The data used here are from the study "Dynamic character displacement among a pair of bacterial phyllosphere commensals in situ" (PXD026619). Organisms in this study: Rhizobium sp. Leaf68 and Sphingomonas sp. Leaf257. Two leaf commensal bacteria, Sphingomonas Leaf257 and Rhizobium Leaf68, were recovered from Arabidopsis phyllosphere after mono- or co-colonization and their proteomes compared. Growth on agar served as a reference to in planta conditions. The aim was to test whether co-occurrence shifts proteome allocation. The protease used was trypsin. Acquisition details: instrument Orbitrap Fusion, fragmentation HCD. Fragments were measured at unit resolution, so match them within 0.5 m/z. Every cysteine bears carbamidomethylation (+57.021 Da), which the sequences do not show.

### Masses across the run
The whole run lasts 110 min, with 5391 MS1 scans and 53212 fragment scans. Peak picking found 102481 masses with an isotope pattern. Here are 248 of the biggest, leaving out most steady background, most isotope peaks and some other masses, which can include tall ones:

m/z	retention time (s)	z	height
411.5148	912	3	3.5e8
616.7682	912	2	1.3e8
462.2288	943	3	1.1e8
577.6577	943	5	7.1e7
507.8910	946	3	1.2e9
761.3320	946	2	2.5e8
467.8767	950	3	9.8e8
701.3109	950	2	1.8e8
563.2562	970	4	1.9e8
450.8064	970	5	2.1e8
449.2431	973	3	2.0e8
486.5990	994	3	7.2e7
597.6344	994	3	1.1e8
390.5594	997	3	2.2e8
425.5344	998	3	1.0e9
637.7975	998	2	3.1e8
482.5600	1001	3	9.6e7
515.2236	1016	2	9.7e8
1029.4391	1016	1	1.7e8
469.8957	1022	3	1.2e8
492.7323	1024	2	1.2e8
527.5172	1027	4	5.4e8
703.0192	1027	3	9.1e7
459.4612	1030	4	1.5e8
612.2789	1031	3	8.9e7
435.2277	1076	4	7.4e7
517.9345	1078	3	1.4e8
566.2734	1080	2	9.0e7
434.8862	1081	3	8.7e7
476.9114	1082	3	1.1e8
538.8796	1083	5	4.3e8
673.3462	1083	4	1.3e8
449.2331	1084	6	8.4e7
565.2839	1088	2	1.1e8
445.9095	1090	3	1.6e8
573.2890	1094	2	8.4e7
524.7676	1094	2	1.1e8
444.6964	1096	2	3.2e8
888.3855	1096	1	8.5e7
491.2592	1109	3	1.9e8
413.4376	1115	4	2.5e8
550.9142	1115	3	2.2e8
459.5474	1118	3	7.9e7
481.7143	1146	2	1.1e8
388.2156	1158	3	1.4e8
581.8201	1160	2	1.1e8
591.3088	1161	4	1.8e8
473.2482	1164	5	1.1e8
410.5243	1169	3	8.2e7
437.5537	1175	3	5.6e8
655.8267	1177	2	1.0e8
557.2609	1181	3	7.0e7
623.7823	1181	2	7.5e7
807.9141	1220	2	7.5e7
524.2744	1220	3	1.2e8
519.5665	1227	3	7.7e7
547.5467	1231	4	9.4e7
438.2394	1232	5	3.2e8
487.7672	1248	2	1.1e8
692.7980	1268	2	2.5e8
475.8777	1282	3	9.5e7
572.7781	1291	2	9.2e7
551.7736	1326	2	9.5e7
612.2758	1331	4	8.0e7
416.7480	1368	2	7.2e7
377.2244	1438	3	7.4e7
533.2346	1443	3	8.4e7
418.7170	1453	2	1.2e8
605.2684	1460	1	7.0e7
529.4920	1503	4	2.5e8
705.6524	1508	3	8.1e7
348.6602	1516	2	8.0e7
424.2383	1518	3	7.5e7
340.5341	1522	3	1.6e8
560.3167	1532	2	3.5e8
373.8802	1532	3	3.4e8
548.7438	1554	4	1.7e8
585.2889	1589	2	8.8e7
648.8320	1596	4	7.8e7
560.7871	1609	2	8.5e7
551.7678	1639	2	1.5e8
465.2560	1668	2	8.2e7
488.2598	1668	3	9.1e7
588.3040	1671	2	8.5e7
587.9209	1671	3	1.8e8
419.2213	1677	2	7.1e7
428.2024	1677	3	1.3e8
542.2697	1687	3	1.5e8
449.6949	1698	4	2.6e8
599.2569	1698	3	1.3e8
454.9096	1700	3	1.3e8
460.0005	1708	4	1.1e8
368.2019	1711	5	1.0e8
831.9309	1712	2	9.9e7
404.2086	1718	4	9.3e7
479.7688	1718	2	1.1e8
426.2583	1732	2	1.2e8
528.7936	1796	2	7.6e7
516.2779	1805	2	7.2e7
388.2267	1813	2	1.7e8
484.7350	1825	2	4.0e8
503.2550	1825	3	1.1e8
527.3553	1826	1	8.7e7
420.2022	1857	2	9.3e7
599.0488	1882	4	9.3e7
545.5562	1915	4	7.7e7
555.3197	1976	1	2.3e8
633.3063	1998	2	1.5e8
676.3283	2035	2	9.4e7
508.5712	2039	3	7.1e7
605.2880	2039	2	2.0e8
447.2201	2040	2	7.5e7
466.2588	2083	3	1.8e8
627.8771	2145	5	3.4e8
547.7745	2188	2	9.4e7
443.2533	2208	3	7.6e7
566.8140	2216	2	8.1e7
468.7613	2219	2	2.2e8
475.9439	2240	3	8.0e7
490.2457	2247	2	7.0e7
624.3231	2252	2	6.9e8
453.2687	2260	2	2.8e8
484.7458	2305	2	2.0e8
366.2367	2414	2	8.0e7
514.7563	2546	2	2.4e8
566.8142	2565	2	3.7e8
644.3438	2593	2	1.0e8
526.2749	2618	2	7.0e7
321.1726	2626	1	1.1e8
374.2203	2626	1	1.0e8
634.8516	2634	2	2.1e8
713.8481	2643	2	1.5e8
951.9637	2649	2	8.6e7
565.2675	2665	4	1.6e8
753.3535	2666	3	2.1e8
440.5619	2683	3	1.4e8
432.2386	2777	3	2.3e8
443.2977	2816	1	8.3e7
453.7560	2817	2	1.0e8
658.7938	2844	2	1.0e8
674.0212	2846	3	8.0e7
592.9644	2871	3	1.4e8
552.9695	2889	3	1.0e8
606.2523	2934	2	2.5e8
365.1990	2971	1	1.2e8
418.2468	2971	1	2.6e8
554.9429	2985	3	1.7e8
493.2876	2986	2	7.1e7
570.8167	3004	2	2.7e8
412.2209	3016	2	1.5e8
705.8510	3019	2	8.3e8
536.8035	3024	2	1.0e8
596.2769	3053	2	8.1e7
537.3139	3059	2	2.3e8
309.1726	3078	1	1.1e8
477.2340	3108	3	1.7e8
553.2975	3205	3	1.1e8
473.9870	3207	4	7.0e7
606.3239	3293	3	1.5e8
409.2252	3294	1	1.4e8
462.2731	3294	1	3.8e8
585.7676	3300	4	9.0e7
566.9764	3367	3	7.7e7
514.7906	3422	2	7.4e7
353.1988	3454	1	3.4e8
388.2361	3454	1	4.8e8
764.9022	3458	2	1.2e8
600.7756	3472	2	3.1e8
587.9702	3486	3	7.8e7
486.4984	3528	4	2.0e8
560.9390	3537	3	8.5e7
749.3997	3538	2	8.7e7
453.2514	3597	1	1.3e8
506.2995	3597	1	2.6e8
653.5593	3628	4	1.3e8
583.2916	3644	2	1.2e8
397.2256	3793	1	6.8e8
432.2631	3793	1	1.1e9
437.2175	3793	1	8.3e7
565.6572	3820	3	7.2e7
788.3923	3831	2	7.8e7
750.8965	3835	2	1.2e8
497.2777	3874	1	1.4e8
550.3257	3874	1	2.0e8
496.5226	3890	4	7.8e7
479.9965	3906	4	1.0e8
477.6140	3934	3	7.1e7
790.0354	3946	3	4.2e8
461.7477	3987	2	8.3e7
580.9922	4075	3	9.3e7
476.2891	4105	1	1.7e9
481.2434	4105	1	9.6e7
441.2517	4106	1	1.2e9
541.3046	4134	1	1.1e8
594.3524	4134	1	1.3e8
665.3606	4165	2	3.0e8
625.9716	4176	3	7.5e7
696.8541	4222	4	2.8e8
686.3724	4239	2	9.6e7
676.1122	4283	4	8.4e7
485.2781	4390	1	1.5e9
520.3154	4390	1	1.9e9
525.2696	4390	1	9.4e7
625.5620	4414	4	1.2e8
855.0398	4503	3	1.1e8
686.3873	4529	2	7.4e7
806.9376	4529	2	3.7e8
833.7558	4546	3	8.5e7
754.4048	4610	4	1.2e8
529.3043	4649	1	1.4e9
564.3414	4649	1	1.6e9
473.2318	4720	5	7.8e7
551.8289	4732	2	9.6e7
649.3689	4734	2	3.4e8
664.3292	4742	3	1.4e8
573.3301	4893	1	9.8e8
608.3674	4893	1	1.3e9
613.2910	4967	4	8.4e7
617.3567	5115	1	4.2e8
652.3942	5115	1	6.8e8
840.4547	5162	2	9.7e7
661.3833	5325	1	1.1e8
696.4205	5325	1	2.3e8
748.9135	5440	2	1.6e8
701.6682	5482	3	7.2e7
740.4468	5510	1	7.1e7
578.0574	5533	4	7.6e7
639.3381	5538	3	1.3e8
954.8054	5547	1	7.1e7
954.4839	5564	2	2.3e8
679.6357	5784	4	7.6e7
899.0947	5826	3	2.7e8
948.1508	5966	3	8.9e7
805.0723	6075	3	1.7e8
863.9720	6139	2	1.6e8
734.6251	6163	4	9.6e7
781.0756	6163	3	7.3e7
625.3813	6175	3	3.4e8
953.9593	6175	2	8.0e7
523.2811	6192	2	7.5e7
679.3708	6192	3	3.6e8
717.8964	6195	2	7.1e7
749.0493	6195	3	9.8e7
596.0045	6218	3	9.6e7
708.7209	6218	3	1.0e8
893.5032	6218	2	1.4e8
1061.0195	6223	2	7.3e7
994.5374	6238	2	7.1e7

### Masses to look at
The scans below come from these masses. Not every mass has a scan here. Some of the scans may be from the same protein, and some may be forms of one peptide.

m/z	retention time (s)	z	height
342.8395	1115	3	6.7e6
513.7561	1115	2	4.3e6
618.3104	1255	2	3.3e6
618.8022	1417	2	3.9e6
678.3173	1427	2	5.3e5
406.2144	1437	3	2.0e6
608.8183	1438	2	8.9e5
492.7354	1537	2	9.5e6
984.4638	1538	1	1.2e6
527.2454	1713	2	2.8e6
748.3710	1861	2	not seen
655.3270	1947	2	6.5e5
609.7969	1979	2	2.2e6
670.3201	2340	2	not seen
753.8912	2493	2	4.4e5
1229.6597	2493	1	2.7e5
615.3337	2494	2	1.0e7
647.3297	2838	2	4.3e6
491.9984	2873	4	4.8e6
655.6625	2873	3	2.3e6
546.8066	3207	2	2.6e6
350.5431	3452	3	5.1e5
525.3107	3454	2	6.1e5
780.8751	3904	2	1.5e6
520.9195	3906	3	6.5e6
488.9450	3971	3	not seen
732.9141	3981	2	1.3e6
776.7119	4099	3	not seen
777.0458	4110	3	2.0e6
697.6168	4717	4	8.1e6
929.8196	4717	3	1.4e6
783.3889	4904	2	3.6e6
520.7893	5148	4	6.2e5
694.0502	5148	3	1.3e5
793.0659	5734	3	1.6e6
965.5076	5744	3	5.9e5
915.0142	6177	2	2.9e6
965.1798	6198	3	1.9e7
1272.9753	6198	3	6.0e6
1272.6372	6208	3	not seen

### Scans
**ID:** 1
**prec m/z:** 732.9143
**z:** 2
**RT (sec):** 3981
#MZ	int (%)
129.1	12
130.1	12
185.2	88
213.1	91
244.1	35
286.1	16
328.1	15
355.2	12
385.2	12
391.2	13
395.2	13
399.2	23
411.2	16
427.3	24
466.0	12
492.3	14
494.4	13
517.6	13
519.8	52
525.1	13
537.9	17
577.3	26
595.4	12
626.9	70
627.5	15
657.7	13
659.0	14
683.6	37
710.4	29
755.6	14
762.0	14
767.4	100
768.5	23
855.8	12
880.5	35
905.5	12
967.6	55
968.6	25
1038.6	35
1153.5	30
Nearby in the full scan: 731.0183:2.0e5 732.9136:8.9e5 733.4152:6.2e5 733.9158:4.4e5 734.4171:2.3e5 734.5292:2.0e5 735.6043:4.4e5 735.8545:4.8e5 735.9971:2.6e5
Ions assigned: 244.1 = y2, 391.2 = y3, 710.4 = y5, 767.4 = y6, 880.5 = y7, 967.6 = y8, 1038.6 = y9, 519.8 = y9++, 1153.5 = y10, 577.3 = y10++, 626.9 = y11++, 683.6 = y12++, 213.1 = b2, 427.3 = b4, 755.6 = b8, 537.9 = b10++, 129.1 = y1-H2O, 130.1 = y1-NH3, 185.2 = a2, 399.2 = a4, 768.5 = y6 M+1, 968.6 = y8 M+1
Sequence: VLVDASIGYRFPK (confidence 0.99)
From: TonB-dependent receptor (N4G62_11875, A0ABU5LS01, Sphingomonas sanguinis)

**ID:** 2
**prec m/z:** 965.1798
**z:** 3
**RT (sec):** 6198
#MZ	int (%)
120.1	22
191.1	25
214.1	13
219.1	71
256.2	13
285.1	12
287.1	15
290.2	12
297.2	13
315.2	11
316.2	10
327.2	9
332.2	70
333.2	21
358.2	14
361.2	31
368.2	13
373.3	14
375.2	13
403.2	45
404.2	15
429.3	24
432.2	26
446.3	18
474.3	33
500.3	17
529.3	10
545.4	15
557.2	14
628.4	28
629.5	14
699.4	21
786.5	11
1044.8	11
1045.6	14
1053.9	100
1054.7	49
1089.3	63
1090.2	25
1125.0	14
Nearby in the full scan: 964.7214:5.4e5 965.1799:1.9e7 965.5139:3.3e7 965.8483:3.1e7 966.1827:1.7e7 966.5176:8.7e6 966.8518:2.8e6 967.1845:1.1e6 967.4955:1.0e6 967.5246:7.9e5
Ions assigned: 373.3 = y3, 529.3 = y4, 628.4 = y5, 786.5 = y7, 429.3 = y8++, 1053.9 = y20++, 1089.3 = y21++, 219.1 = b2, 332.2 = b3, 403.2 = b4, 474.3 = b5, 545.4 = b6, 699.4 = b8-H2O, 191.1 = a2, 375.2 = a4, 446.3 = a5, 120.1 = Imm-F, 404.2 = b4 M+1, 629.5 = y5 M+1
Sequence: AFIAAATAAPFSISQAAFNSVAGTVRPEK (confidence 0.90)
From: TonB-dependent receptor (N4G62_11875, A0ABU5LS01, Sphingomonas sanguinis)

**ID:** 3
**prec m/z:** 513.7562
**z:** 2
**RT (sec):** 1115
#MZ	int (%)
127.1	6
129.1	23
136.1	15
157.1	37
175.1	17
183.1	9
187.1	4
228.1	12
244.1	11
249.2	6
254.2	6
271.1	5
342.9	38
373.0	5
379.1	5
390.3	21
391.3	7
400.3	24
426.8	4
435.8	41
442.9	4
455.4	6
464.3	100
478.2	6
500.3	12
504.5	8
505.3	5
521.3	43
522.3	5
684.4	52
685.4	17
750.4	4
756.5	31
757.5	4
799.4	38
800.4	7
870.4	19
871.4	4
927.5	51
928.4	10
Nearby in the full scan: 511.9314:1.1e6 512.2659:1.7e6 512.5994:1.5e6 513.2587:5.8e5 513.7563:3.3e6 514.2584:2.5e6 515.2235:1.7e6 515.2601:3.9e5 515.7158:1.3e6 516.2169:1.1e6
Ions assigned: 175.1 = y1, 390.3 = y3, 521.3 = y4, 684.4 = y5, 342.9 = y5++, 799.4 = y6, 400.3 = y6++, 870.4 = y7, 435.8 = y7++, 927.5 = y8, 464.3 = y8++, 157.1 = b2, 228.1 = b3, 129.1 = a2, 478.2 = a5, 136.1 = Imm-Y, 391.3 = y3 M+1, 522.3 = y4 M+1, 685.4 = y5 M+1, 800.4 = y6 M+1, 871.4 = y7 M+1, 928.4 = y8 M+1
Sequence: VGADYMSKR (confidence 0.99)
From: TonB-dependent receptor (N4G62_11875, A0ABU5LS01, Sphingomonas sanguinis)

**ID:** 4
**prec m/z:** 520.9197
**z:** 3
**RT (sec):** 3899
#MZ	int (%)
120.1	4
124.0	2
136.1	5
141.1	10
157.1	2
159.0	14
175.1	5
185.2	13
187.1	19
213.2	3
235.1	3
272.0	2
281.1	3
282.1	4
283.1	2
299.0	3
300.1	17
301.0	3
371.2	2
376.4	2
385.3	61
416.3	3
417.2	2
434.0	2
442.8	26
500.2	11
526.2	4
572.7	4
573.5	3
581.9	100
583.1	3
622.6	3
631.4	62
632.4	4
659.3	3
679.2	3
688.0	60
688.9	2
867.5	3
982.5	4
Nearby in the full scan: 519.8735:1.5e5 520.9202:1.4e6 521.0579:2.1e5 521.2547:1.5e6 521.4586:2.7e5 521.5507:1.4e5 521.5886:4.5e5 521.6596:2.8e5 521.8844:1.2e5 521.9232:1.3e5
Ions assigned: 175.1 = y1, 526.2 = y4, 385.3 = y6++, 442.8 = y7++, 500.2 = y8++, 581.9 = y9++, 631.4 = y10++, 688.0 = y11++, 187.1 = b2, 300.1 = b3, 157.1 = y1-H2O, 282.1 = b3-H2O, 659.3 = b6-H2O, 159.0 = a2, 371.2 = a4, 120.1 = Imm-F, 136.1 = Imm-Y
Sequence: GELVYDDSRFFGR (confidence 0.99)
From: TonB-dependent receptor (N4G62_11875, A0ABU5LS01, Sphingomonas sanguinis)

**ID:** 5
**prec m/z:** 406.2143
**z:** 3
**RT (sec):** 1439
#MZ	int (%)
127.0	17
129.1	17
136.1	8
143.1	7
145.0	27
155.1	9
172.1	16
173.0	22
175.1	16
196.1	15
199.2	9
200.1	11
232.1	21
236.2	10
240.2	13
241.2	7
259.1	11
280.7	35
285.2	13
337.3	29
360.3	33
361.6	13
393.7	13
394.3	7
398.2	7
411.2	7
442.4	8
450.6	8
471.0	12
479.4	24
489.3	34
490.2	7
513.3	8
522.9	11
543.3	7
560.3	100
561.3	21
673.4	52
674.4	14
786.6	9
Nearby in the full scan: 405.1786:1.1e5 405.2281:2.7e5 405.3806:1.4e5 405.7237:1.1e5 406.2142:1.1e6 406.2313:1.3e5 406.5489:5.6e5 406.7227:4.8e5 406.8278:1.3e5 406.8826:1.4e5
Ions assigned: 175.1 = y1, 232.1 = y2, 360.3 = y3, 489.3 = y4, 560.3 = y5, 280.7 = y5++, 673.4 = y6, 337.3 = y6++, 786.6 = y7, 393.7 = y7++, 450.6 = y8++, 479.4 = y9++, 522.9 = y10++, 173.0 = b2, 543.3 = y5-NH3, 155.1 = b2-H2O, 145.0 = a2, 490.2 = y4 M+1, 561.3 = y5 M+1, 674.4 = y6 M+1
Sequence: DGSGNLLAEKGR (confidence 0.99)
From: TonB-dependent receptor (N4G62_11875, A0ABU5LS01, Sphingomonas sanguinis)

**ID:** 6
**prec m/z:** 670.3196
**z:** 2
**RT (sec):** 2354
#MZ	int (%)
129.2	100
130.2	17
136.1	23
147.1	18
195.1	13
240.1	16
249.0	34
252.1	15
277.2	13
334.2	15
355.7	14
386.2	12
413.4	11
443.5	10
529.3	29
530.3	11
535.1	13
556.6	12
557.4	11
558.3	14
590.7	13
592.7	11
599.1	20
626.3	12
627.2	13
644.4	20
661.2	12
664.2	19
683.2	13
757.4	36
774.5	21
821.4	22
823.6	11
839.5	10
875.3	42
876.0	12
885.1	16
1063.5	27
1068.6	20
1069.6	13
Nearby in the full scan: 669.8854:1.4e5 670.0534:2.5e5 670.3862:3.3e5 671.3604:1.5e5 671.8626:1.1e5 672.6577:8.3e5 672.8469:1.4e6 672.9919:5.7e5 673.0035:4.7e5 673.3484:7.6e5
Ions assigned: 386.2 = y3, 558.3 = y5, 774.5 = y7, 875.3 = y8, 1063.5 = y10, 277.2 = b2, 334.2 = b3, 757.4 = y7-NH3, 249.0 = a2, 661.2 = precursor-H2O++, 136.1 = Imm-Y
Sequence: LYGMTDTATPNR (confidence 0.99)
From: TonB-dependent receptor (N4G62_11875, A0ABU5LS01, Sphingomonas sanguinis)

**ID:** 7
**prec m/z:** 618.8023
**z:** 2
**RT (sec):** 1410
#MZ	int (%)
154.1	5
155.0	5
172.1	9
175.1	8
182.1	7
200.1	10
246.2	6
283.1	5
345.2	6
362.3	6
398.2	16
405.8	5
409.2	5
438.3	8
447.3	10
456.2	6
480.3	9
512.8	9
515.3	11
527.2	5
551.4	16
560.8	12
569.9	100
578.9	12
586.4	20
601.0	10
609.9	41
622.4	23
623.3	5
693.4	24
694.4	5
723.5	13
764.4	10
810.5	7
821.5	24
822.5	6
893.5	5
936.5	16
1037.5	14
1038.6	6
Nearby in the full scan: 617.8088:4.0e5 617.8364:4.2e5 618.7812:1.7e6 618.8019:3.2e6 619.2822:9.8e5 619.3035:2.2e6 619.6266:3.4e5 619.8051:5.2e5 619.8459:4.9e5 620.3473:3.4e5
Ions assigned: 175.1 = y1, 246.2 = y2, 409.2 = y3, 480.3 = y4, 551.4 = y5, 622.4 = y6, 693.4 = y7, 764.4 = y8, 821.5 = y9, 936.5 = y10, 1037.5 = y11, 200.1 = b2, 182.1 = b2-H2O, 283.1 = b3-H2O, 398.2 = b4-H2O, 456.2 = b5-NH3, 527.2 = b6-NH3, 810.5 = b10-H2O, 172.1 = a2, 609.9 = precursor-H2O++, 623.3 = y6 M+1, 694.4 = y7 M+1, 822.5 = y9 M+1, 1038.6 = y11 M+1
Sequence: QATN[Deamidated]GAAAAAYAR (confidence 0.98)
From: TonB-dependent receptor (N4G62_11875, A0ABU5LS01, Sphingomonas sanguinis)

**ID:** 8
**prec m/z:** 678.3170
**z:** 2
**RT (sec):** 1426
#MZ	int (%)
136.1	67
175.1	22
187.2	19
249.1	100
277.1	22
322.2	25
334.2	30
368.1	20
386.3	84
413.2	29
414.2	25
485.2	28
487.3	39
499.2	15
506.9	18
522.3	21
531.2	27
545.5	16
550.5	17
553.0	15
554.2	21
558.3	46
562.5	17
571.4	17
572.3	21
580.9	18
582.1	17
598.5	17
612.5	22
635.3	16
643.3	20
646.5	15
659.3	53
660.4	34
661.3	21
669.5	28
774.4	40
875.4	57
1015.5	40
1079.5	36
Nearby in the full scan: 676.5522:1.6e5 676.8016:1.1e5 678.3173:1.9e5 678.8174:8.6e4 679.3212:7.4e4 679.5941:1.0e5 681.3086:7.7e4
Against scan 6, the neutral mass is about 15.99 Da heavier. Shared peaks include scan 6's b2, b3, y3, y5, y7 and y8. Shifted by that mass: that scan's y10 to 1079.5.
Ions assigned: 175.1 = y1, 386.3 = y3, 487.3 = y4, 558.3 = y5, 659.3 = y6, 774.4 = y7, 875.4 = y8, 1079.5 = y10, 277.1 = b2, 334.2 = b3, 368.1 = y3-H2O, 249.1 = a2, 669.5 = precursor-H2O++, 136.1 = Imm-Y
Sequence: LYGM[Oxidation]TDTATPNR (confidence 0.99)
From: TonB-dependent receptor (N4G62_11875, A0ABU5LS01, Sphingomonas sanguinis)

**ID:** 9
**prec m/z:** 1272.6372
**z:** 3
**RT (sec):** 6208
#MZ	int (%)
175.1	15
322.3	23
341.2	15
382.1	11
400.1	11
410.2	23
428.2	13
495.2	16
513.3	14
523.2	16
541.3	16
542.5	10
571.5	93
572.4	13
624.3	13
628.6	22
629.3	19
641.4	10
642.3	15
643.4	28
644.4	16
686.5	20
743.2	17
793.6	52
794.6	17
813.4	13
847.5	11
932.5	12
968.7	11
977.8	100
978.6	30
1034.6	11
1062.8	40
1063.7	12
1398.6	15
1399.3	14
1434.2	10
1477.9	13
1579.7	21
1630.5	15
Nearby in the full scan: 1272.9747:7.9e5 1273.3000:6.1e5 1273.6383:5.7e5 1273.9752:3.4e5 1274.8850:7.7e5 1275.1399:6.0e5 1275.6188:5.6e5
Ions assigned: -
Sequence: no peptide assigned

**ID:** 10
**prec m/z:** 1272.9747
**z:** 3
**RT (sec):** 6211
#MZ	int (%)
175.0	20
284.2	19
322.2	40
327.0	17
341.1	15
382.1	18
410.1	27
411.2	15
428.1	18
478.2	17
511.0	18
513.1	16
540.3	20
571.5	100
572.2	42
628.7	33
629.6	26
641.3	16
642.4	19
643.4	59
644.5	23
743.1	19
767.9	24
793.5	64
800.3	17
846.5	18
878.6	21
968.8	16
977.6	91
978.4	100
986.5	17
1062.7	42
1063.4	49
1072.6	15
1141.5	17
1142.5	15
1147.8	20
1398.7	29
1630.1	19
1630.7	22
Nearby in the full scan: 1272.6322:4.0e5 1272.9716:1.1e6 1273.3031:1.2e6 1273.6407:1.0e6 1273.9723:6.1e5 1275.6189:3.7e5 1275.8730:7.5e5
Ions assigned: 175.0 = y1, 572.2 = y5, 643.4 = y6, 322.2 = y6++, 1141.5 = y10, 571.5 = y10++, 628.7 = y11++, 743.1 = y13++, 793.5 = y14++, 878.6 = y16++, 977.6 = y18++, 1062.7 = y20++, 1630.1 = y32++, 341.1 = b4-NH3, 428.1 = b5-NH3, 641.3 = b13++ or b7-H2O, 1147.8 = y22++ or y34-H2O+++, 644.5 = y6 M+1, 1142.5 = y10 M+1
Sequence: ANN[Deamidated]GSLTGFSAPYAGIGIGLPTGITLDDGYYDAAGLRR as its M+1 isotope (confidence 0.45) / AN[Deamidated]NGSLTGFSAPYAGIGIGLPTGITLDDGYYDAAGLRR as its M+1 isotope (confidence 0.30) / ANNGSLTGFSAPYAGIGIGLPTGITLDDGYYDAAGLRR as its M+2 isotope (confidence 0.15)
From: TonB-dependent receptor (N4G62_11875, A0ABU5LS01, Sphingomonas sanguinis)

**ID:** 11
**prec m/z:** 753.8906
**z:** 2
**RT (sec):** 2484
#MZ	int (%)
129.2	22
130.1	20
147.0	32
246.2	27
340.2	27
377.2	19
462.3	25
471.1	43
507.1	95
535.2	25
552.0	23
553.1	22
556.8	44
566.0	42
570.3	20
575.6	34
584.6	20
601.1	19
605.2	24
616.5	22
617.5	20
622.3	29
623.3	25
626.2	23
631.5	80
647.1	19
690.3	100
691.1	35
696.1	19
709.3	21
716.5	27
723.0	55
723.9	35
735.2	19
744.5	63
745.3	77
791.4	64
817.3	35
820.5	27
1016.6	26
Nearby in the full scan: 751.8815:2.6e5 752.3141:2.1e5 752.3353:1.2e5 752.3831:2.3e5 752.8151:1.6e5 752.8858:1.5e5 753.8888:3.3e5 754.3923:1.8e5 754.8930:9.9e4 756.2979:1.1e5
Ions assigned: 147.0 = y1, 246.2 = y2, 716.5 = y6, 817.3 = y7, 575.6 = b5, 690.3 = b6, 791.4 = b7, 1016.6 = b9, 631.5 = b11++, 129.2 = y1-H2O, 377.2 = b3 or y3, 566.0 = y10++ or b10++, 744.5 = precursor-H2O++, 691.1 = b6 M+1
Sequence: GRYVVDTPQNMVK (confidence 0.99)
From: TonB-dependent receptor (N4G62_11875, A0ABU5LS01, Sphingomonas sanguinis)

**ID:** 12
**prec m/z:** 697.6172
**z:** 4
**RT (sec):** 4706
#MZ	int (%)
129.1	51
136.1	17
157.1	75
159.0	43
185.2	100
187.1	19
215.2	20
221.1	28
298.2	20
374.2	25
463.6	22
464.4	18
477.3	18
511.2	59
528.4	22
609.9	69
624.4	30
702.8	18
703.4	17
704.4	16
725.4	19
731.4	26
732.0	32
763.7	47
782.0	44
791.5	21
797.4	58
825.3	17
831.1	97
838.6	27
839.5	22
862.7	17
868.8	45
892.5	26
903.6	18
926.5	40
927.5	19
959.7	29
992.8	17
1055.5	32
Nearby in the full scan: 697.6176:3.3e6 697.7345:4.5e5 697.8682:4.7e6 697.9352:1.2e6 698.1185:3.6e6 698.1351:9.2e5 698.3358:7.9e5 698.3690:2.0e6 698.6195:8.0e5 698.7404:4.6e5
Ions assigned: 374.2 = y3, 511.2 = y4, 624.4 = y5, 725.4 = y6, 839.5 = y7, 926.5 = y8, 1055.5 = y9, 528.4 = y9++, 609.9 = y10++, 702.8 = y11++, 731.4 = y12++, 782.0 = y13++, 838.6 = y14++, 959.7 = y16++, 763.7 = y20+++, 797.4 = y21+++, 831.1 = y22+++, 868.8 = y23+++, 892.5 = y24+++, 185.2 = b2, 298.2 = b3, 157.1 = y1-H2O or a2, 136.1 = Imm-Y, 159.0 = Imm-W, 927.5 = y8 M+1
Sequence: LALTTGANKLELTGWYESNTLHQAR (confidence 0.99)
From: TonB-dependent receptor (N4G62_11875, A0ABU5LS01, Sphingomonas sanguinis)

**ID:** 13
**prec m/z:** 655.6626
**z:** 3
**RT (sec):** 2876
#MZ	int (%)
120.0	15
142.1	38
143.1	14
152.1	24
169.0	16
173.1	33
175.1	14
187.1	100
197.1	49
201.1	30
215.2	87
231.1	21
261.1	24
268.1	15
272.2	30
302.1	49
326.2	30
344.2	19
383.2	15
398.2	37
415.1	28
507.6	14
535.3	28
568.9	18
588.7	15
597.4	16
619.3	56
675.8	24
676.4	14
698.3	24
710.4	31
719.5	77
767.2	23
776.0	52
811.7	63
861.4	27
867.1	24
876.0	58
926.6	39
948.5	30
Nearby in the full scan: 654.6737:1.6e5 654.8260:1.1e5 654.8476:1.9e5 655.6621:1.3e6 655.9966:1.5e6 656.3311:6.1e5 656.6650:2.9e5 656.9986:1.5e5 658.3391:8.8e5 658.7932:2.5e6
Ions assigned: 261.1 = y2, 398.2 = y3, 535.3 = y4, 268.1 = y4++, 698.3 = y5, 861.4 = y6, 948.5 = y7, 568.9 = y9++, 619.3 = y10++, 675.8 = y11++, 719.5 = y12++, 776.0 = y13++, 811.7 = y14++, 876.0 = y15++, 926.6 = y16++, 215.2 = b2, 344.2 = b3, 867.1 = y15-H2O++, 326.2 = b3-H2O, 597.4 = b6-H2O, 187.1 = a2, 415.1 = b4 or b8++, 710.4 = b7-H2O or y12-H2O++
Sequence: LTEALSLTSTSYYHHNK (confidence 0.99)
From: TonB-dependent receptor (N4G62_11875, A0ABU5LS01, Sphingomonas sanguinis)

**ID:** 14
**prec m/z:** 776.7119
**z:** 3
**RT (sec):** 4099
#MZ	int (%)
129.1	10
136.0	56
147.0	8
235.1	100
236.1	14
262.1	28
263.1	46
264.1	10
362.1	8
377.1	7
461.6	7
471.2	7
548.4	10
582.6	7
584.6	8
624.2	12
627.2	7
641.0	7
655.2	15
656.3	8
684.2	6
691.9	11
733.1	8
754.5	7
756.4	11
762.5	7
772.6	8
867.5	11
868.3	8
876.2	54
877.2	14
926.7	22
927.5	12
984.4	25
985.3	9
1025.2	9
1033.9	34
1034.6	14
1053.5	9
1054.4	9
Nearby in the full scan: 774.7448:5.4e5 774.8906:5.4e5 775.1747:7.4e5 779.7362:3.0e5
Ions assigned: 262.1 = y2, 377.1 = y3, 655.2 = y5, 867.5 = y7, 1053.5 = y9, 641.0 = y11++, 471.2 = y12+++, 876.2 = y15++, 584.6 = y15+++, 926.7 = y16++, 984.4 = y17++, 263.1 = b2, 362.1 = b3, 235.1 = a2, 1033.9 = b18++ or y18++, 136.0 = Imm-Y, 656.3 = y5 M+1, 868.3 = y7 M+1
Sequence: YVVDTPQNMVKGELVYDDSR (confidence 0.99)
From: TonB-dependent receptor (N4G62_11875, A0ABU5LS01, Sphingomonas sanguinis)

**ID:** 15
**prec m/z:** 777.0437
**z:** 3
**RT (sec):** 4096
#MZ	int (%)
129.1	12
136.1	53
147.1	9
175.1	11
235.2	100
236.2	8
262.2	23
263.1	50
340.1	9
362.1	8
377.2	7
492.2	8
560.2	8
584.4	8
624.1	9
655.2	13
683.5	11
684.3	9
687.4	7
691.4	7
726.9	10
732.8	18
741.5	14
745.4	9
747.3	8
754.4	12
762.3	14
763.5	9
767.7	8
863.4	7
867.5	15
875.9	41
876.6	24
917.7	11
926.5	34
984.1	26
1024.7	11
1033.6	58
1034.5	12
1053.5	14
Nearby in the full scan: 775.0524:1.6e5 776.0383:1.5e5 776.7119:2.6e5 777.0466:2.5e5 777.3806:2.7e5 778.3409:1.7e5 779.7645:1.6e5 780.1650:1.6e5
Ions assigned: 175.1 = y1, 262.2 = y2, 377.2 = y3, 492.2 = y4, 655.2 = y5, 754.4 = y6, 867.5 = y7, 1053.5 = y9, 875.9 = y15++, 584.4 = y15+++, 926.5 = y16++, 984.1 = y17++, 1033.6 = y18++, 263.1 = b2, 560.2 = b5-H2O, 235.2 = a2, 136.1 = Imm-Y
Sequence: YVVDTPQNMVKGELVYDDSR as its M+1 isotope (confidence 0.99)
From: TonB-dependent receptor (N4G62_11875, A0ABU5LS01, Sphingomonas sanguinis)

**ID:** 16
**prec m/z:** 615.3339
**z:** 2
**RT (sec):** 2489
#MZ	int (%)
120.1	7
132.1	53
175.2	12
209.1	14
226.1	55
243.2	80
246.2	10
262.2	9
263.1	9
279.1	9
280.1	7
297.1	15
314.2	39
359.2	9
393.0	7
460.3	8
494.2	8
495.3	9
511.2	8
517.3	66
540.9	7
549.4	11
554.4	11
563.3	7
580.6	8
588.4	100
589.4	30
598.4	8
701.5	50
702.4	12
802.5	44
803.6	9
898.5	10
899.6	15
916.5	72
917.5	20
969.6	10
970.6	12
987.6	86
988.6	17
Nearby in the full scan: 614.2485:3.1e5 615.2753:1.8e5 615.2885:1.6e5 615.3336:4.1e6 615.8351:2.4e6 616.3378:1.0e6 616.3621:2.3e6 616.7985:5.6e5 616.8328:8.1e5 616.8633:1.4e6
Ions assigned: 175.2 = y1, 246.2 = y2, 359.2 = y3, 460.3 = y4, 517.3 = y5, 588.4 = y6, 701.5 = y7, 802.5 = y8, 916.5 = y9, 987.6 = y10, 494.2 = y10++, 243.2 = b2, 314.2 = b3, 393.0 = y8-H2O++, 898.5 = y9-H2O, 899.6 = y9-NH3, 969.6 = y10-H2O, 970.6 = y10-NH3, 549.4 = y11-H2O++, 226.1 = b2-NH3, 297.1 = b3-NH3, 511.2 = b5-H2O, 589.4 = y6 M+1, 702.4 = y7 M+1, 803.6 = y8 M+1, 917.5 = y9 M+1, 988.6 = y10 M+1
Sequence: NQANTLAGTLAR (confidence 0.99)
From: TonB-dependent receptor (N4G62_11875, A0ABU5LS01, Sphingomonas sanguinis)

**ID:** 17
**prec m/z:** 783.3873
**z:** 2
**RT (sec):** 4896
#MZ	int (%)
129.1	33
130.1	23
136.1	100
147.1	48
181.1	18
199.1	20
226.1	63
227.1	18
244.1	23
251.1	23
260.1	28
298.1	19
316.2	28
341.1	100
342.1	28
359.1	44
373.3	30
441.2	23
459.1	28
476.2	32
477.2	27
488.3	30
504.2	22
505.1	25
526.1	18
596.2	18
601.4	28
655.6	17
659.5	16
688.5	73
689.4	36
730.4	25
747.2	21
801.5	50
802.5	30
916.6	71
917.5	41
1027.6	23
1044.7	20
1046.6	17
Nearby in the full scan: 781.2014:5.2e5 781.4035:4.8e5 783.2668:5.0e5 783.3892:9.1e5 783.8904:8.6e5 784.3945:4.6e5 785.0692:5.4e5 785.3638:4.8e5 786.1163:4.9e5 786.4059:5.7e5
Ions assigned: 147.1 = y1, 260.1 = y2, 373.3 = y3, 488.3 = y4, 601.4 = y5, 688.5 = y6, 801.5 = y7, 916.6 = y8, 1044.7 = y9, 244.1 = b2, 359.1 = b3, 129.1 = y1-H2O, 1027.6 = y9-NH3, 226.1 = b2-H2O, 341.1 = b3-H2O, 504.2 = b4-H2O, 505.1 = b4-NH3, 747.2 = b6-H2O, 136.1 = Imm-Y, 689.4 = y6 M+1, 802.5 = y7 M+1, 917.5 = y8 M+1
Sequence: ENDYQDLSLDIIK (confidence 0.99)
From: TonB-dependent receptor (N4G62_11875, A0ABU5LS01, Sphingomonas sanguinis)

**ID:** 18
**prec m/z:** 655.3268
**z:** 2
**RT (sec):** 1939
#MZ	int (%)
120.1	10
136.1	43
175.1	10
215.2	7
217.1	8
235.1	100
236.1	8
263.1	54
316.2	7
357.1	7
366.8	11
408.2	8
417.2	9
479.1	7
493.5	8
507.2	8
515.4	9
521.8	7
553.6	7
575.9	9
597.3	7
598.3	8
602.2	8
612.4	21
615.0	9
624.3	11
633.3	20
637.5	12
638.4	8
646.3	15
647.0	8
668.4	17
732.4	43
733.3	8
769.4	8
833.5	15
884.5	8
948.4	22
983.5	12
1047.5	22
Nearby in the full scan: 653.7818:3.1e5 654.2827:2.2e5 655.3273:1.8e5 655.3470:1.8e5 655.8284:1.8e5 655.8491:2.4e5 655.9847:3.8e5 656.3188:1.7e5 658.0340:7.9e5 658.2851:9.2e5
Against scan 14, this peptide measures about 1018.47 Da lighter. Shared peaks include that scan's b2. Moved by the same mass, divided by the ion's charge: scan 14's y15++ to 366.8 (y6++ here), y16++ to 417.2 (y7++ here).
Ions assigned: 507.2 = y4, 732.4 = y6, 366.8 = y6++, 833.5 = y7, 417.2 = y7++, 948.4 = y8, 1047.5 = y9, 263.1 = b2, 408.2 = y7-H2O++, 515.4 = y9-H2O++, 235.1 = a2, 646.3 = precursor-H2O++, 733.3 = y6 M+1
Sequence: YVVDTPQNM[Oxidation]VK (confidence 0.99)
From: TonB-dependent receptor (N4G62_11875, A0ABU5LS01, Sphingomonas sanguinis)

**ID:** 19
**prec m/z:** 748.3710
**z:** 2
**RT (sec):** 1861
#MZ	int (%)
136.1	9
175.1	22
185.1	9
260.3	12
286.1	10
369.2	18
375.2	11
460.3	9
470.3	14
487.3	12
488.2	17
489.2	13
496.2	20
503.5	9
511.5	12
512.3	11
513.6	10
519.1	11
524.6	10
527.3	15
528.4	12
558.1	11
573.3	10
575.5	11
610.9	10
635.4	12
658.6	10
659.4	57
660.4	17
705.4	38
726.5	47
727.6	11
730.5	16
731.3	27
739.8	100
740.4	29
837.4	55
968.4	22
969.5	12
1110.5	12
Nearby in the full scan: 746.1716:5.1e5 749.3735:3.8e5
Against scan 8, the neutral mass is about 140.11 Da heavier. Recurring here: that scan's y1, y4 and y6.
Ions assigned: 175.1 = y1, 487.3 = y4, 659.4 = y6, 837.4 = b7, 1110.5 = b10, 369.2 = y3-NH3, 705.4 = b6-NH3, 739.8 = precursor-H2O++, 136.1 = Imm-Y, 660.4 = y6 M+1
Sequence: RLYGMTDTATPNR (confidence 0.99)
From: TonB-dependent receptor (N4G62_11875, A0ABU5LS01, Sphingomonas sanguinis)

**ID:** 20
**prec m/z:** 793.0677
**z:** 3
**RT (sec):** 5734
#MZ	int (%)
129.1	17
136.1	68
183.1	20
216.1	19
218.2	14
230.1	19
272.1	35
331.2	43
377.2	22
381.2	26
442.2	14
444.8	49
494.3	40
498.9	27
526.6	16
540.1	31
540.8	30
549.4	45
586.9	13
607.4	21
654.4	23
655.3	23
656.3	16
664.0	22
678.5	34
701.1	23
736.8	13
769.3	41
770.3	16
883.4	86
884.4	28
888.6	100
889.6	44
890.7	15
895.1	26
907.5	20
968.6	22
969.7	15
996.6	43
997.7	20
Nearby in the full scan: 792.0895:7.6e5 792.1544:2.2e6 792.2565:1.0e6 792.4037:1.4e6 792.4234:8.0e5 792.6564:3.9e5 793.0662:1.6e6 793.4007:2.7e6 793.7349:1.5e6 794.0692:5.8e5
Ions assigned: 218.2 = y2, 381.2 = y3, 494.3 = y4, 607.4 = y5, 678.5 = y6, 888.6 = y8, 444.8 = y8++, 526.6 = y9++, 377.2 = b3, 540.1 = b4, 654.4 = b5, 769.3 = b6, 883.4 = b7, 442.2 = b7++, 996.6 = b8, 498.9 = b8++, 549.4 = b9++, 664.0 = b11++, 129.1 = a1 or y1-H2O, 655.3 = b11-NH3++ or b11-H2O++, 136.1 = Imm-Y, 770.3 = b6 M+1, 884.4 = b7 M+1, 889.6 = y8 M+1, 997.7 = b8 M+1
Sequence: RGYYNDNITNDYPLAILYAK (confidence 0.99)
From: TonB-dependent receptor (N4G62_11875, A0ABU5LS01, Sphingomonas sanguinis)

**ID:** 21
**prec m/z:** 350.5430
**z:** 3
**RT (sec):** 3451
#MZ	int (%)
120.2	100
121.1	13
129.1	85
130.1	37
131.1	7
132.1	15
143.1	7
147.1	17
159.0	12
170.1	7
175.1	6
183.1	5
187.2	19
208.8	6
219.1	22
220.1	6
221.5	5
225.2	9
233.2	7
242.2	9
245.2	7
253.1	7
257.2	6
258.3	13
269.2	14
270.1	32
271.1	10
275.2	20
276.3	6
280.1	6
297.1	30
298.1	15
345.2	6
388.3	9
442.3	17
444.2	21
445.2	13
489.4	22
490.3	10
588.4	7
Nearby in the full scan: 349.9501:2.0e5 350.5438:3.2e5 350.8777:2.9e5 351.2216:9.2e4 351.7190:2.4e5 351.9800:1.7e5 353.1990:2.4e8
Ions assigned: 147.1 = y1, 275.2 = y2, 388.3 = y3, 489.4 = y4, 245.2 = y4++, 588.4 = y5, 129.1 = y1-H2O, 257.2 = y2-H2O, 297.1 = b2-H2O, 444.2 = b3-H2O, 120.2 = Imm-F, 159.0 = Imm-W
Sequence: QWFVTLKK (confidence 0.95)
From: TonB-dependent receptor (N4G62_11875, A0ABU5LS01, Sphingomonas sanguinis)

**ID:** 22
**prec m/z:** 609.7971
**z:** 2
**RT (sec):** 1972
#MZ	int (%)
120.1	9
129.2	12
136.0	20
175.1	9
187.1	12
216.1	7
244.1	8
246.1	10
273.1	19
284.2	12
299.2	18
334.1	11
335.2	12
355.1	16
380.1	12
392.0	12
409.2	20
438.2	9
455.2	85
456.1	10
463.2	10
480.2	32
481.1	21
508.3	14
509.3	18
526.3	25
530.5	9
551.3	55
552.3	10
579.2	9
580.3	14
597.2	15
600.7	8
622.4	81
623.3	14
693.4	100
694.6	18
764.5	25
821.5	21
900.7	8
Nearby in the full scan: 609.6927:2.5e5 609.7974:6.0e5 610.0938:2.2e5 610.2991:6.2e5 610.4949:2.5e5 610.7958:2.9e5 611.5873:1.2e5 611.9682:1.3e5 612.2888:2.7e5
Relative to scan 7, the neutral mass is about 18.01 Da lighter. Shared peaks include that scan's y2, y3, y4, y5, y6, y7, y8 and y9.
Ions assigned: 175.1 = y1, 246.1 = y2, 409.2 = y3, 480.2 = y4, 551.3 = y5, 622.4 = y6, 693.4 = y7, 764.5 = y8, 821.5 = y9, 284.2 = b3, 455.2 = b5, 526.3 = b6, 597.2 = b7, 463.2 = y4-NH3, 380.1 = b4-H2O, 438.2 = b5-NH3, 508.3 = b6-H2O, 509.3 = b6-NH3, 579.2 = b7-H2O, 580.3 = b7-NH3, 600.7 = precursor-H2O++, 136.0 = Imm-Y, 456.1 = b5 M+1, 552.3 = y5 M+1, 623.3 = y6 M+1
Sequence: [Gln->pyro-Glu]-QATNGAAAAAYAR (confidence 0.99)
From: TonB-dependent receptor (N4G62_11875, A0ABU5LS01, Sphingomonas sanguinis)

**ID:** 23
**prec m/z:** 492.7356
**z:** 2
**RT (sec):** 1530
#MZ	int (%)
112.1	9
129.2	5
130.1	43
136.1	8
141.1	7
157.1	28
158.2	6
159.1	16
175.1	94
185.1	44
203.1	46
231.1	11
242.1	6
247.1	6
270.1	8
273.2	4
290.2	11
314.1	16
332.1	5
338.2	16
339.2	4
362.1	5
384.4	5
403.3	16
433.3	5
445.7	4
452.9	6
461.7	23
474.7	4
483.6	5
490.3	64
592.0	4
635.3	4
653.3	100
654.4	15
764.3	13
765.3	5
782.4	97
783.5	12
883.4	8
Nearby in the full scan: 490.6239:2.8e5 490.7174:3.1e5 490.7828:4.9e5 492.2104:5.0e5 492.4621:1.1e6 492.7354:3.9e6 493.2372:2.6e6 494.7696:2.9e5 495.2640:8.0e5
Ions assigned: 290.2 = y2, 403.3 = y3, 490.3 = y4, 653.3 = y5, 782.4 = y6, 883.4 = y7, 203.1 = b2, 332.1 = b3, 157.1 = y1-H2O, 273.2 = y2-NH3, 635.3 = y5-H2O, 764.3 = y6-H2O, 433.3 = y7-H2O++, 185.1 = b2-H2O, 314.1 = b3-H2O, 175.1 = y1 or a2, 136.1 = Imm-Y, 654.4 = y5 M+1, 783.5 = y6 M+1
Sequence: TTEYSLDR (confidence 0.99)
From: TonB-dependent receptor (N4G62_11875, A0ABU5LS01, Sphingomonas sanguinis)

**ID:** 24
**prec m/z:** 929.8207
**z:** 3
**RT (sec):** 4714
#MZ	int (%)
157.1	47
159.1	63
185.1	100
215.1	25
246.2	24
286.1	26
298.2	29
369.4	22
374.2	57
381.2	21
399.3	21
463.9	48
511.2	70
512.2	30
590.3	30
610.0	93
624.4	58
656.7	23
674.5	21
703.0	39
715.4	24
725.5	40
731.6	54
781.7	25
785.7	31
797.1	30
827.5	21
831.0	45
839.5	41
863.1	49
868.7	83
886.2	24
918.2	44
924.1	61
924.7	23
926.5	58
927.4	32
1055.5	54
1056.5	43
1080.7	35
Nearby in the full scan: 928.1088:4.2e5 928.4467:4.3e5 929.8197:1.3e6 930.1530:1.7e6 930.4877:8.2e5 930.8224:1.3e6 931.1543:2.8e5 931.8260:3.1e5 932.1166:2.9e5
The same neutral mass as scan 12, in a different charge state and at about the same time. Recurring here: that scan's y9, y10++, y11++, y12++, y13++, y21+++, y22+++ and y23+++.
Ions assigned: 246.2 = y2, 374.2 = y3, 511.2 = y4, 624.4 = y5, 725.5 = y6, 839.5 = y7, 926.5 = y8, 463.9 = y8++, 1055.5 = y9, 610.0 = y10++, 703.0 = y11++, 731.6 = y12++, 781.7 = y13++, 1080.7 = y18++, 797.1 = y21+++, 831.0 = y22+++, 868.7 = y23+++, 185.1 = b2, 298.2 = b3, 399.3 = b4, 785.7 = b15++, 886.2 = y24-H2O+++, 381.2 = b4-H2O, 157.1 = a2 or y1-H2O, 924.1 = precursor-H2O+++, 159.1 = Imm-W, 512.2 = y4 M+1, 927.4 = y8 M+1, 1056.5 = y9 M+1
Sequence: LALTTGANKLELTGWYESNTLHQAR (confidence 0.99)
From: TonB-dependent receptor (N4G62_11875, A0ABU5LS01, Sphingomonas sanguinis)

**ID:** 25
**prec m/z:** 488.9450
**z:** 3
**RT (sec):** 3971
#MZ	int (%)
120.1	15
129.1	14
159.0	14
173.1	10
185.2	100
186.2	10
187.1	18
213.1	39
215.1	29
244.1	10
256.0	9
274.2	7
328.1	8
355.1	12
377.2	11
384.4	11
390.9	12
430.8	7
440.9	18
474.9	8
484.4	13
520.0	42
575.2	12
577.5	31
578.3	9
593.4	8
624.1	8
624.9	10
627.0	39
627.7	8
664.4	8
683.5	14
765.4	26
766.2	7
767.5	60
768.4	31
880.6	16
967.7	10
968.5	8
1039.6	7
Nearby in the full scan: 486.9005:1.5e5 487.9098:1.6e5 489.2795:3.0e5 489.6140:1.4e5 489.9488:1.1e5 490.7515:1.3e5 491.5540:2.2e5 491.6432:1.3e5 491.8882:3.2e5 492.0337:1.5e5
Same neutral mass as scan 1, at another charge and at about the same time. The peaks in common include that scan's y2, y6, y7, y8, y9++, y10++, y11++ and y12++.
Ions assigned: 244.1 = y2, 274.2 = y4++, 767.5 = y6, 384.4 = y6++, 880.6 = y7, 440.9 = y7++, 967.7 = y8, 484.4 = y8++, 520.0 = y9++, 577.5 = y10++, 627.0 = y11++, 683.5 = y12++, 213.1 = b2, 129.1 = y1-H2O, 185.2 = a2, 120.1 = Imm-F, 768.4 = y6 M+1
Sequence: VLVDASIGYRFPK (confidence 0.99)
From: TonB-dependent receptor (N4G62_11875, A0ABU5LS01, Sphingomonas sanguinis)

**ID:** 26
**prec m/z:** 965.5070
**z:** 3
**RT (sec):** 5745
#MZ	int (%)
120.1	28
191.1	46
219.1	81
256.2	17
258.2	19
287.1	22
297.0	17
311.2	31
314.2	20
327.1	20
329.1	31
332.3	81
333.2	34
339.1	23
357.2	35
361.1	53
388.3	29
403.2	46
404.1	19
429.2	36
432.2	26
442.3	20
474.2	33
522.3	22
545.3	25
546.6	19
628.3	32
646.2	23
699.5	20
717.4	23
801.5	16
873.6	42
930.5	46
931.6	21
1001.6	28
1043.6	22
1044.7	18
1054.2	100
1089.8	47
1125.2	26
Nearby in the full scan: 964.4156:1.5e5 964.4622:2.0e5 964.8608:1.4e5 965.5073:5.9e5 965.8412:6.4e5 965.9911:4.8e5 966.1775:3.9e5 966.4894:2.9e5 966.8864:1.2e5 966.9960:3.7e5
Compared with scan 2, this peptide measures about 0.98 Da heavier. The peaks in common include that scan's b3, b4, b5, b6, y5, y8++, y20++ and y21++.
Ions assigned: 628.3 = y5, 429.2 = y8++, 1043.6 = y10, 522.3 = y10++, 1054.2 = y20++, 1089.8 = y21++, 219.1 = b2, 332.3 = b3, 403.2 = b4, 474.2 = b5, 545.3 = b6, 646.2 = b7, 717.4 = b8, 258.2 = y2-H2O, 314.2 = b3-H2O, 191.1 = a2, 1125.2 = y22++ or b24-H2O++, 120.1 = Imm-F, 1044.7 = y10 M+1
Sequence: AFIAAATAAPFSISQAAFN[Deamidated]SVAGTVRPEK (confidence 0.70) / AFIAAATAAPFSISQ[Deamidated]AAFNSVAGTVRPEK (confidence 0.10)
From: TonB-dependent receptor (N4G62_11875, A0ABU5LS01, Sphingomonas sanguinis), if the peptide is right

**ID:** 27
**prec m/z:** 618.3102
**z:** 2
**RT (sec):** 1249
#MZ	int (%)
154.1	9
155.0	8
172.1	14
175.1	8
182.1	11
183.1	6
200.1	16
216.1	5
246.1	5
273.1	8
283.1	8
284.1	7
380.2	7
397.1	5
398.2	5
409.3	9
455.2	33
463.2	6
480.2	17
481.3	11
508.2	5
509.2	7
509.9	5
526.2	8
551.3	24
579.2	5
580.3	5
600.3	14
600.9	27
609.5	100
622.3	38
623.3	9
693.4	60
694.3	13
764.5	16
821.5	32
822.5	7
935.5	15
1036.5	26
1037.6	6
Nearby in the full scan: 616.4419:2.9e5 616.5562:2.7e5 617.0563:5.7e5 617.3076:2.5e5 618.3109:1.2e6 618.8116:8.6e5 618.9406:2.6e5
Relative to scan 7, this peptide measures about 0.98 Da lighter. Shared peaks include scan 7's y2, y3, y4, y5, y6, y7, y8 and y9.
Ions assigned: 175.1 = y1, 246.1 = y2, 409.3 = y3, 480.2 = y4, 551.3 = y5, 622.3 = y6, 693.4 = y7, 764.5 = y8, 821.5 = y9, 935.5 = y10, 1036.5 = y11, 200.1 = b2, 463.2 = y4-NH3, 182.1 = b2-H2O, 283.1 = b3-H2O, 397.1 = b4-H2O, 398.2 = b4-NH3, 455.2 = b5-NH3, 526.2 = b6-NH3, 172.1 = a2, 273.1 = a3, 609.5 = precursor-H2O++, 623.3 = y6 M+1, 694.3 = y7 M+1, 822.5 = y9 M+1, 1037.6 = y11 M+1
Sequence: QATNGAAAAAYAR (confidence 0.99)
From: TonB-dependent receptor (N4G62_11875, A0ABU5LS01, Sphingomonas sanguinis)

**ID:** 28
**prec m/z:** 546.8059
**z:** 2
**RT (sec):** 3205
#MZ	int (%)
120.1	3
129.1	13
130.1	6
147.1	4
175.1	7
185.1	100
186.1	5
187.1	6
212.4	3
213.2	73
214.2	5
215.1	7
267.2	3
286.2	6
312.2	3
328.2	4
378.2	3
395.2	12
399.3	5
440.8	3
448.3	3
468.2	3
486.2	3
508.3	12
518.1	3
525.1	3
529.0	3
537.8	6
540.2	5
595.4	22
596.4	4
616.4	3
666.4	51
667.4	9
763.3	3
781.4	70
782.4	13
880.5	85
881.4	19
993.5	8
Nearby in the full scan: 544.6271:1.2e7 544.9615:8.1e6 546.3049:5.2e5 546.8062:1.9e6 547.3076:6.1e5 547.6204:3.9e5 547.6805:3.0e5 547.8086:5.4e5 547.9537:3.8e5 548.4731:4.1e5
Compared with scan 25, this peptide measures about 372.22 Da lighter. Recurring here: that scan's b2. Moved by the same mass, divided by the ion's charge: scan 25's y6 to 395.2 (y3 here), y7 to 508.3 (y4 here), y8 to 595.4 (y5 here), y11++ to 440.8 (y8++ here).
Ions assigned: 175.1 = y1, 395.2 = y3, 508.3 = y4, 595.4 = y5, 666.4 = y6, 781.4 = y7, 880.5 = y8, 440.8 = y8++, 993.5 = y9, 213.2 = b2, 312.2 = b3, 378.2 = y3-NH3, 185.1 = a2, 399.3 = a4, 596.4 = y5 M+1, 667.4 = y6 M+1, 782.4 = y7 M+1, 881.4 = y8 M+1
Sequence: VLVDASIGYR (confidence 0.99)
From: TonB-dependent receptor (N4G62_11875, A0ABU5LS01, Sphingomonas sanguinis)

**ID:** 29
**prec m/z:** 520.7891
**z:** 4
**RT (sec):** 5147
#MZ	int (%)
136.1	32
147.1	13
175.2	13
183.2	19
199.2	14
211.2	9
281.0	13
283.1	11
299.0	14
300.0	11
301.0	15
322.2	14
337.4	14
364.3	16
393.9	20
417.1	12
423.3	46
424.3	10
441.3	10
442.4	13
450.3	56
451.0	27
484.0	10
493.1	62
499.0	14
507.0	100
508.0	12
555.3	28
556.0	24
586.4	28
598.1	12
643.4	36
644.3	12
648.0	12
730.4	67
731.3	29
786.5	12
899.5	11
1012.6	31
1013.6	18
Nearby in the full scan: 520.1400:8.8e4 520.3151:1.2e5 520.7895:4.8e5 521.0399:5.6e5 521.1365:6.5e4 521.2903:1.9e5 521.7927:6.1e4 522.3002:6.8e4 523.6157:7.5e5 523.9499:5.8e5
Ions assigned: 175.2 = y1, 322.2 = y2, 423.3 = y3, 586.4 = y4, 643.4 = y5, 730.4 = y6, 364.3 = b3, 899.5 = b8, 450.3 = b8++, 1012.6 = b9, 507.0 = b9++, 555.3 = b10++, 199.2 = a2, 136.1 = Imm-Y, 424.3 = y3 M+1, 644.3 = y5 M+1, 731.3 = y6 M+1, 1013.6 = b9 M+1
Sequence: ILHILDHGLPLQSGYTFR (confidence 0.99)
From: Glycosyltransferase, exosortase A system-associated (HKX05_08110, A0A7Y7QSP5, Sphingomonas sanguinis)

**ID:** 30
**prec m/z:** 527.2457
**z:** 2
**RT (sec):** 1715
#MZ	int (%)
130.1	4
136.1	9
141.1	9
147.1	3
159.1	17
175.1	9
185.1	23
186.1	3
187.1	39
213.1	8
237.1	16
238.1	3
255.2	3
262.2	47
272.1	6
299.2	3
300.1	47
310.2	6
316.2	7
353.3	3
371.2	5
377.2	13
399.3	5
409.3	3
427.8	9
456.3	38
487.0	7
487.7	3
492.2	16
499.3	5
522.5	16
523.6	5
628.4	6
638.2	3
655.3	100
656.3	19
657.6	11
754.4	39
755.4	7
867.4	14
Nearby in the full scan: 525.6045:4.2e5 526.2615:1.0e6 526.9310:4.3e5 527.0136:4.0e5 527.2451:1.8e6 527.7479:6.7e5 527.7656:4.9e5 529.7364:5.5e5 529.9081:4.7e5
Compared with scan 4, the neutral mass is about 507.26 Da lighter. The peaks in common include that scan's b2, b3 and y1.
Ions assigned: 175.1 = y1, 262.2 = y2, 377.2 = y3, 492.2 = y4, 655.3 = y5, 754.4 = y6, 867.4 = y7, 187.1 = b2, 300.1 = b3, 399.3 = b4, 638.2 = y5-NH3, 159.1 = a2, 272.1 = a3, 371.2 = a4, 136.1 = Imm-Y, 656.3 = y5 M+1, 755.4 = y6 M+1
Sequence: GELVYDDSR (confidence 0.99)
From: TonB-dependent receptor (N4G62_11875, A0ABU5LS01, Sphingomonas sanguinis)

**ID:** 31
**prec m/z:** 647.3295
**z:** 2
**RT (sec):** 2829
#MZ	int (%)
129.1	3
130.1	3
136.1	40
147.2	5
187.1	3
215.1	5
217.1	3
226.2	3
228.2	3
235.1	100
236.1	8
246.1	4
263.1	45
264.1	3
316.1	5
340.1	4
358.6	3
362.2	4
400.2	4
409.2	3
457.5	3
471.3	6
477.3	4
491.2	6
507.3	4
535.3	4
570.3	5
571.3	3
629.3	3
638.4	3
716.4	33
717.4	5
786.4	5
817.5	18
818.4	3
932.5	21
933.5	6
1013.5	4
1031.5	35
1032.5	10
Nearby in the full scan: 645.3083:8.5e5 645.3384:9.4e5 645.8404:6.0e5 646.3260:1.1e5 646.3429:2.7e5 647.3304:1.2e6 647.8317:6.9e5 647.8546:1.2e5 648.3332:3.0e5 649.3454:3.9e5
Relative to scan 18, the neutral mass is about 15.99 Da lighter. The peaks in common include scan 18's b2. Shifted by that mass, divided by the ion's charge: scan 18's y4 to 491.2, y6 to 716.4, y7 to 817.5, y7++ to 409.2, y8 to 932.5.
Ions assigned: 147.2 = y1, 246.1 = y2, 491.2 = y4, 716.4 = y6, 817.5 = y7, 409.2 = y7++, 932.5 = y8, 1031.5 = y9, 263.1 = b2, 362.2 = b3, 477.3 = b4, 129.1 = y1-H2O, 228.2 = y2-H2O, 1013.5 = y9-H2O, 786.4 = b7-NH3, 235.1 = a2, 638.4 = precursor-H2O++, 717.4 = y6 M+1, 818.4 = y7 M+1, 933.5 = y8 M+1, 1032.5 = y9 M+1
Sequence: YVVDTPQNMVK (confidence 0.99)
From: TonB-dependent receptor (N4G62_11875, A0ABU5LS01, Sphingomonas sanguinis)

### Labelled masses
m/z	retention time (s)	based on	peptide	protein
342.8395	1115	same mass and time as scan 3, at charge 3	VGADYMSKR	TonB-dependent receptor (A0ABU5LS01)
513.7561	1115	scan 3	VGADYMSKR	TonB-dependent receptor (A0ABU5LS01)
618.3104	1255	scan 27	QATNGAAAAAYAR	TonB-dependent receptor (A0ABU5LS01)
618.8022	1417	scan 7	QATN[Deamidated]GAAAAAYAR	TonB-dependent receptor (A0ABU5LS01)
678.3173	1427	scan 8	LYGM[Oxidation]TDTATPNR	TonB-dependent receptor (A0ABU5LS01)
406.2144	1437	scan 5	DGSGNLLAEKGR	TonB-dependent receptor (A0ABU5LS01)
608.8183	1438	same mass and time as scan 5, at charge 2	DGSGNLLAEKGR	TonB-dependent receptor (A0ABU5LS01)
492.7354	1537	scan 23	TTEYSLDR	TonB-dependent receptor (A0ABU5LS01)
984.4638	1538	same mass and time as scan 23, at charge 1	TTEYSLDR	TonB-dependent receptor (A0ABU5LS01)
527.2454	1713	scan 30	GELVYDDSR	TonB-dependent receptor (A0ABU5LS01)
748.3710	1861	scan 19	RLYGMTDTATPNR	TonB-dependent receptor (A0ABU5LS01)
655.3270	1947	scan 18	YVVDTPQNM[Oxidation]VK	TonB-dependent receptor (A0ABU5LS01)
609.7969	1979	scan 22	[Gln->pyro-Glu]-QATNGAAAAAYAR	TonB-dependent receptor (A0ABU5LS01)
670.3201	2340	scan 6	LYGMTDTATPNR	TonB-dependent receptor (A0ABU5LS01)
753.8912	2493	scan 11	GRYVVDTPQNMVK	TonB-dependent receptor (A0ABU5LS01)
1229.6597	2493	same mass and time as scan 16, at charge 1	NQANTLAGTLAR	TonB-dependent receptor (A0ABU5LS01)
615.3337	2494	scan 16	NQANTLAGTLAR	TonB-dependent receptor (A0ABU5LS01)
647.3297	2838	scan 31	YVVDTPQNMVK	TonB-dependent receptor (A0ABU5LS01)
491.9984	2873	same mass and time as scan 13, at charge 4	LTEALSLTSTSYYHHNK	TonB-dependent receptor (A0ABU5LS01)
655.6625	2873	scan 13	LTEALSLTSTSYYHHNK	TonB-dependent receptor (A0ABU5LS01)
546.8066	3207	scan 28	VLVDASIGYR	TonB-dependent receptor (A0ABU5LS01)
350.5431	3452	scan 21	QWFVTLKK	TonB-dependent receptor (A0ABU5LS01)
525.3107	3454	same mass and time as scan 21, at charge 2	QWFVTLKK	TonB-dependent receptor (A0ABU5LS01)
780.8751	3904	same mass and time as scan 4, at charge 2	GELVYDDSRFFGR	TonB-dependent receptor (A0ABU5LS01)
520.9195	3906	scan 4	GELVYDDSRFFGR	TonB-dependent receptor (A0ABU5LS01)
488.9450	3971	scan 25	VLVDASIGYRFPK	TonB-dependent receptor (A0ABU5LS01)
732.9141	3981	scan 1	VLVDASIGYRFPK	TonB-dependent receptor (A0ABU5LS01)
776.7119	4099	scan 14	YVVDTPQNMVKGELVYDDSR	TonB-dependent receptor (A0ABU5LS01)
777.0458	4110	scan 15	YVVDTPQNMVKGELVYDDSR as its M+1 isotope	TonB-dependent receptor (A0ABU5LS01)
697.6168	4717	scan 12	LALTTGANKLELTGWYESNTLHQAR	TonB-dependent receptor (A0ABU5LS01)
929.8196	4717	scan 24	LALTTGANKLELTGWYESNTLHQAR	TonB-dependent receptor (A0ABU5LS01)
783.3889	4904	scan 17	ENDYQDLSLDIIK	TonB-dependent receptor (A0ABU5LS01)
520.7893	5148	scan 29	ILHILDHGLPLQSGYTFR	Glycosyltransferase, exosortase A system-associated (A0A7Y7QSP5)
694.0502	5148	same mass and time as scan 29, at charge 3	ILHILDHGLPLQSGYTFR	Glycosyltransferase, exosortase A system-associated (A0A7Y7QSP5)
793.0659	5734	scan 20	RGYYNDNITNDYPLAILYAK	TonB-dependent receptor (A0ABU5LS01)
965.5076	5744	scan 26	AFIAAATAAPFSISQAAFN[Deamidated]SVAGTVRPEK (uncertain)	TonB-dependent receptor (A0ABU5LS01), if the peptide is right
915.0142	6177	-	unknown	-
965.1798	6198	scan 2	AFIAAATAAPFSISQAAFNSVAGTVRPEK	TonB-dependent receptor (A0ABU5LS01)
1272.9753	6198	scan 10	ANN[Deamidated]GSLTGFSAPYAGIGIGLPTGITLDDGYYDAAGLRR as its M+1 isotope (uncertain)	TonB-dependent receptor (A0ABU5LS01)
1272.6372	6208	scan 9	unknown	-

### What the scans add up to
- Scans 1, 2, 3, 4, 5, 6, 7, 8, 10, 11, 12, 13, 14, 15, 16, 17, 18, 19, 20, 21, 22, 23, 24, 25, 27, 28, 30 and 31: 21 peptides of TonB-dependent receptor (N4G62_11875, A0ABU5LS01, Sphingomonas sanguinis). These scans cover residues 265-277, 279-349, 361-377, 411-418, 425-462, 511-522, 557-585, 673-717, 731-743 and 787-794 of its 796 residues. Scan 26 may belong here too.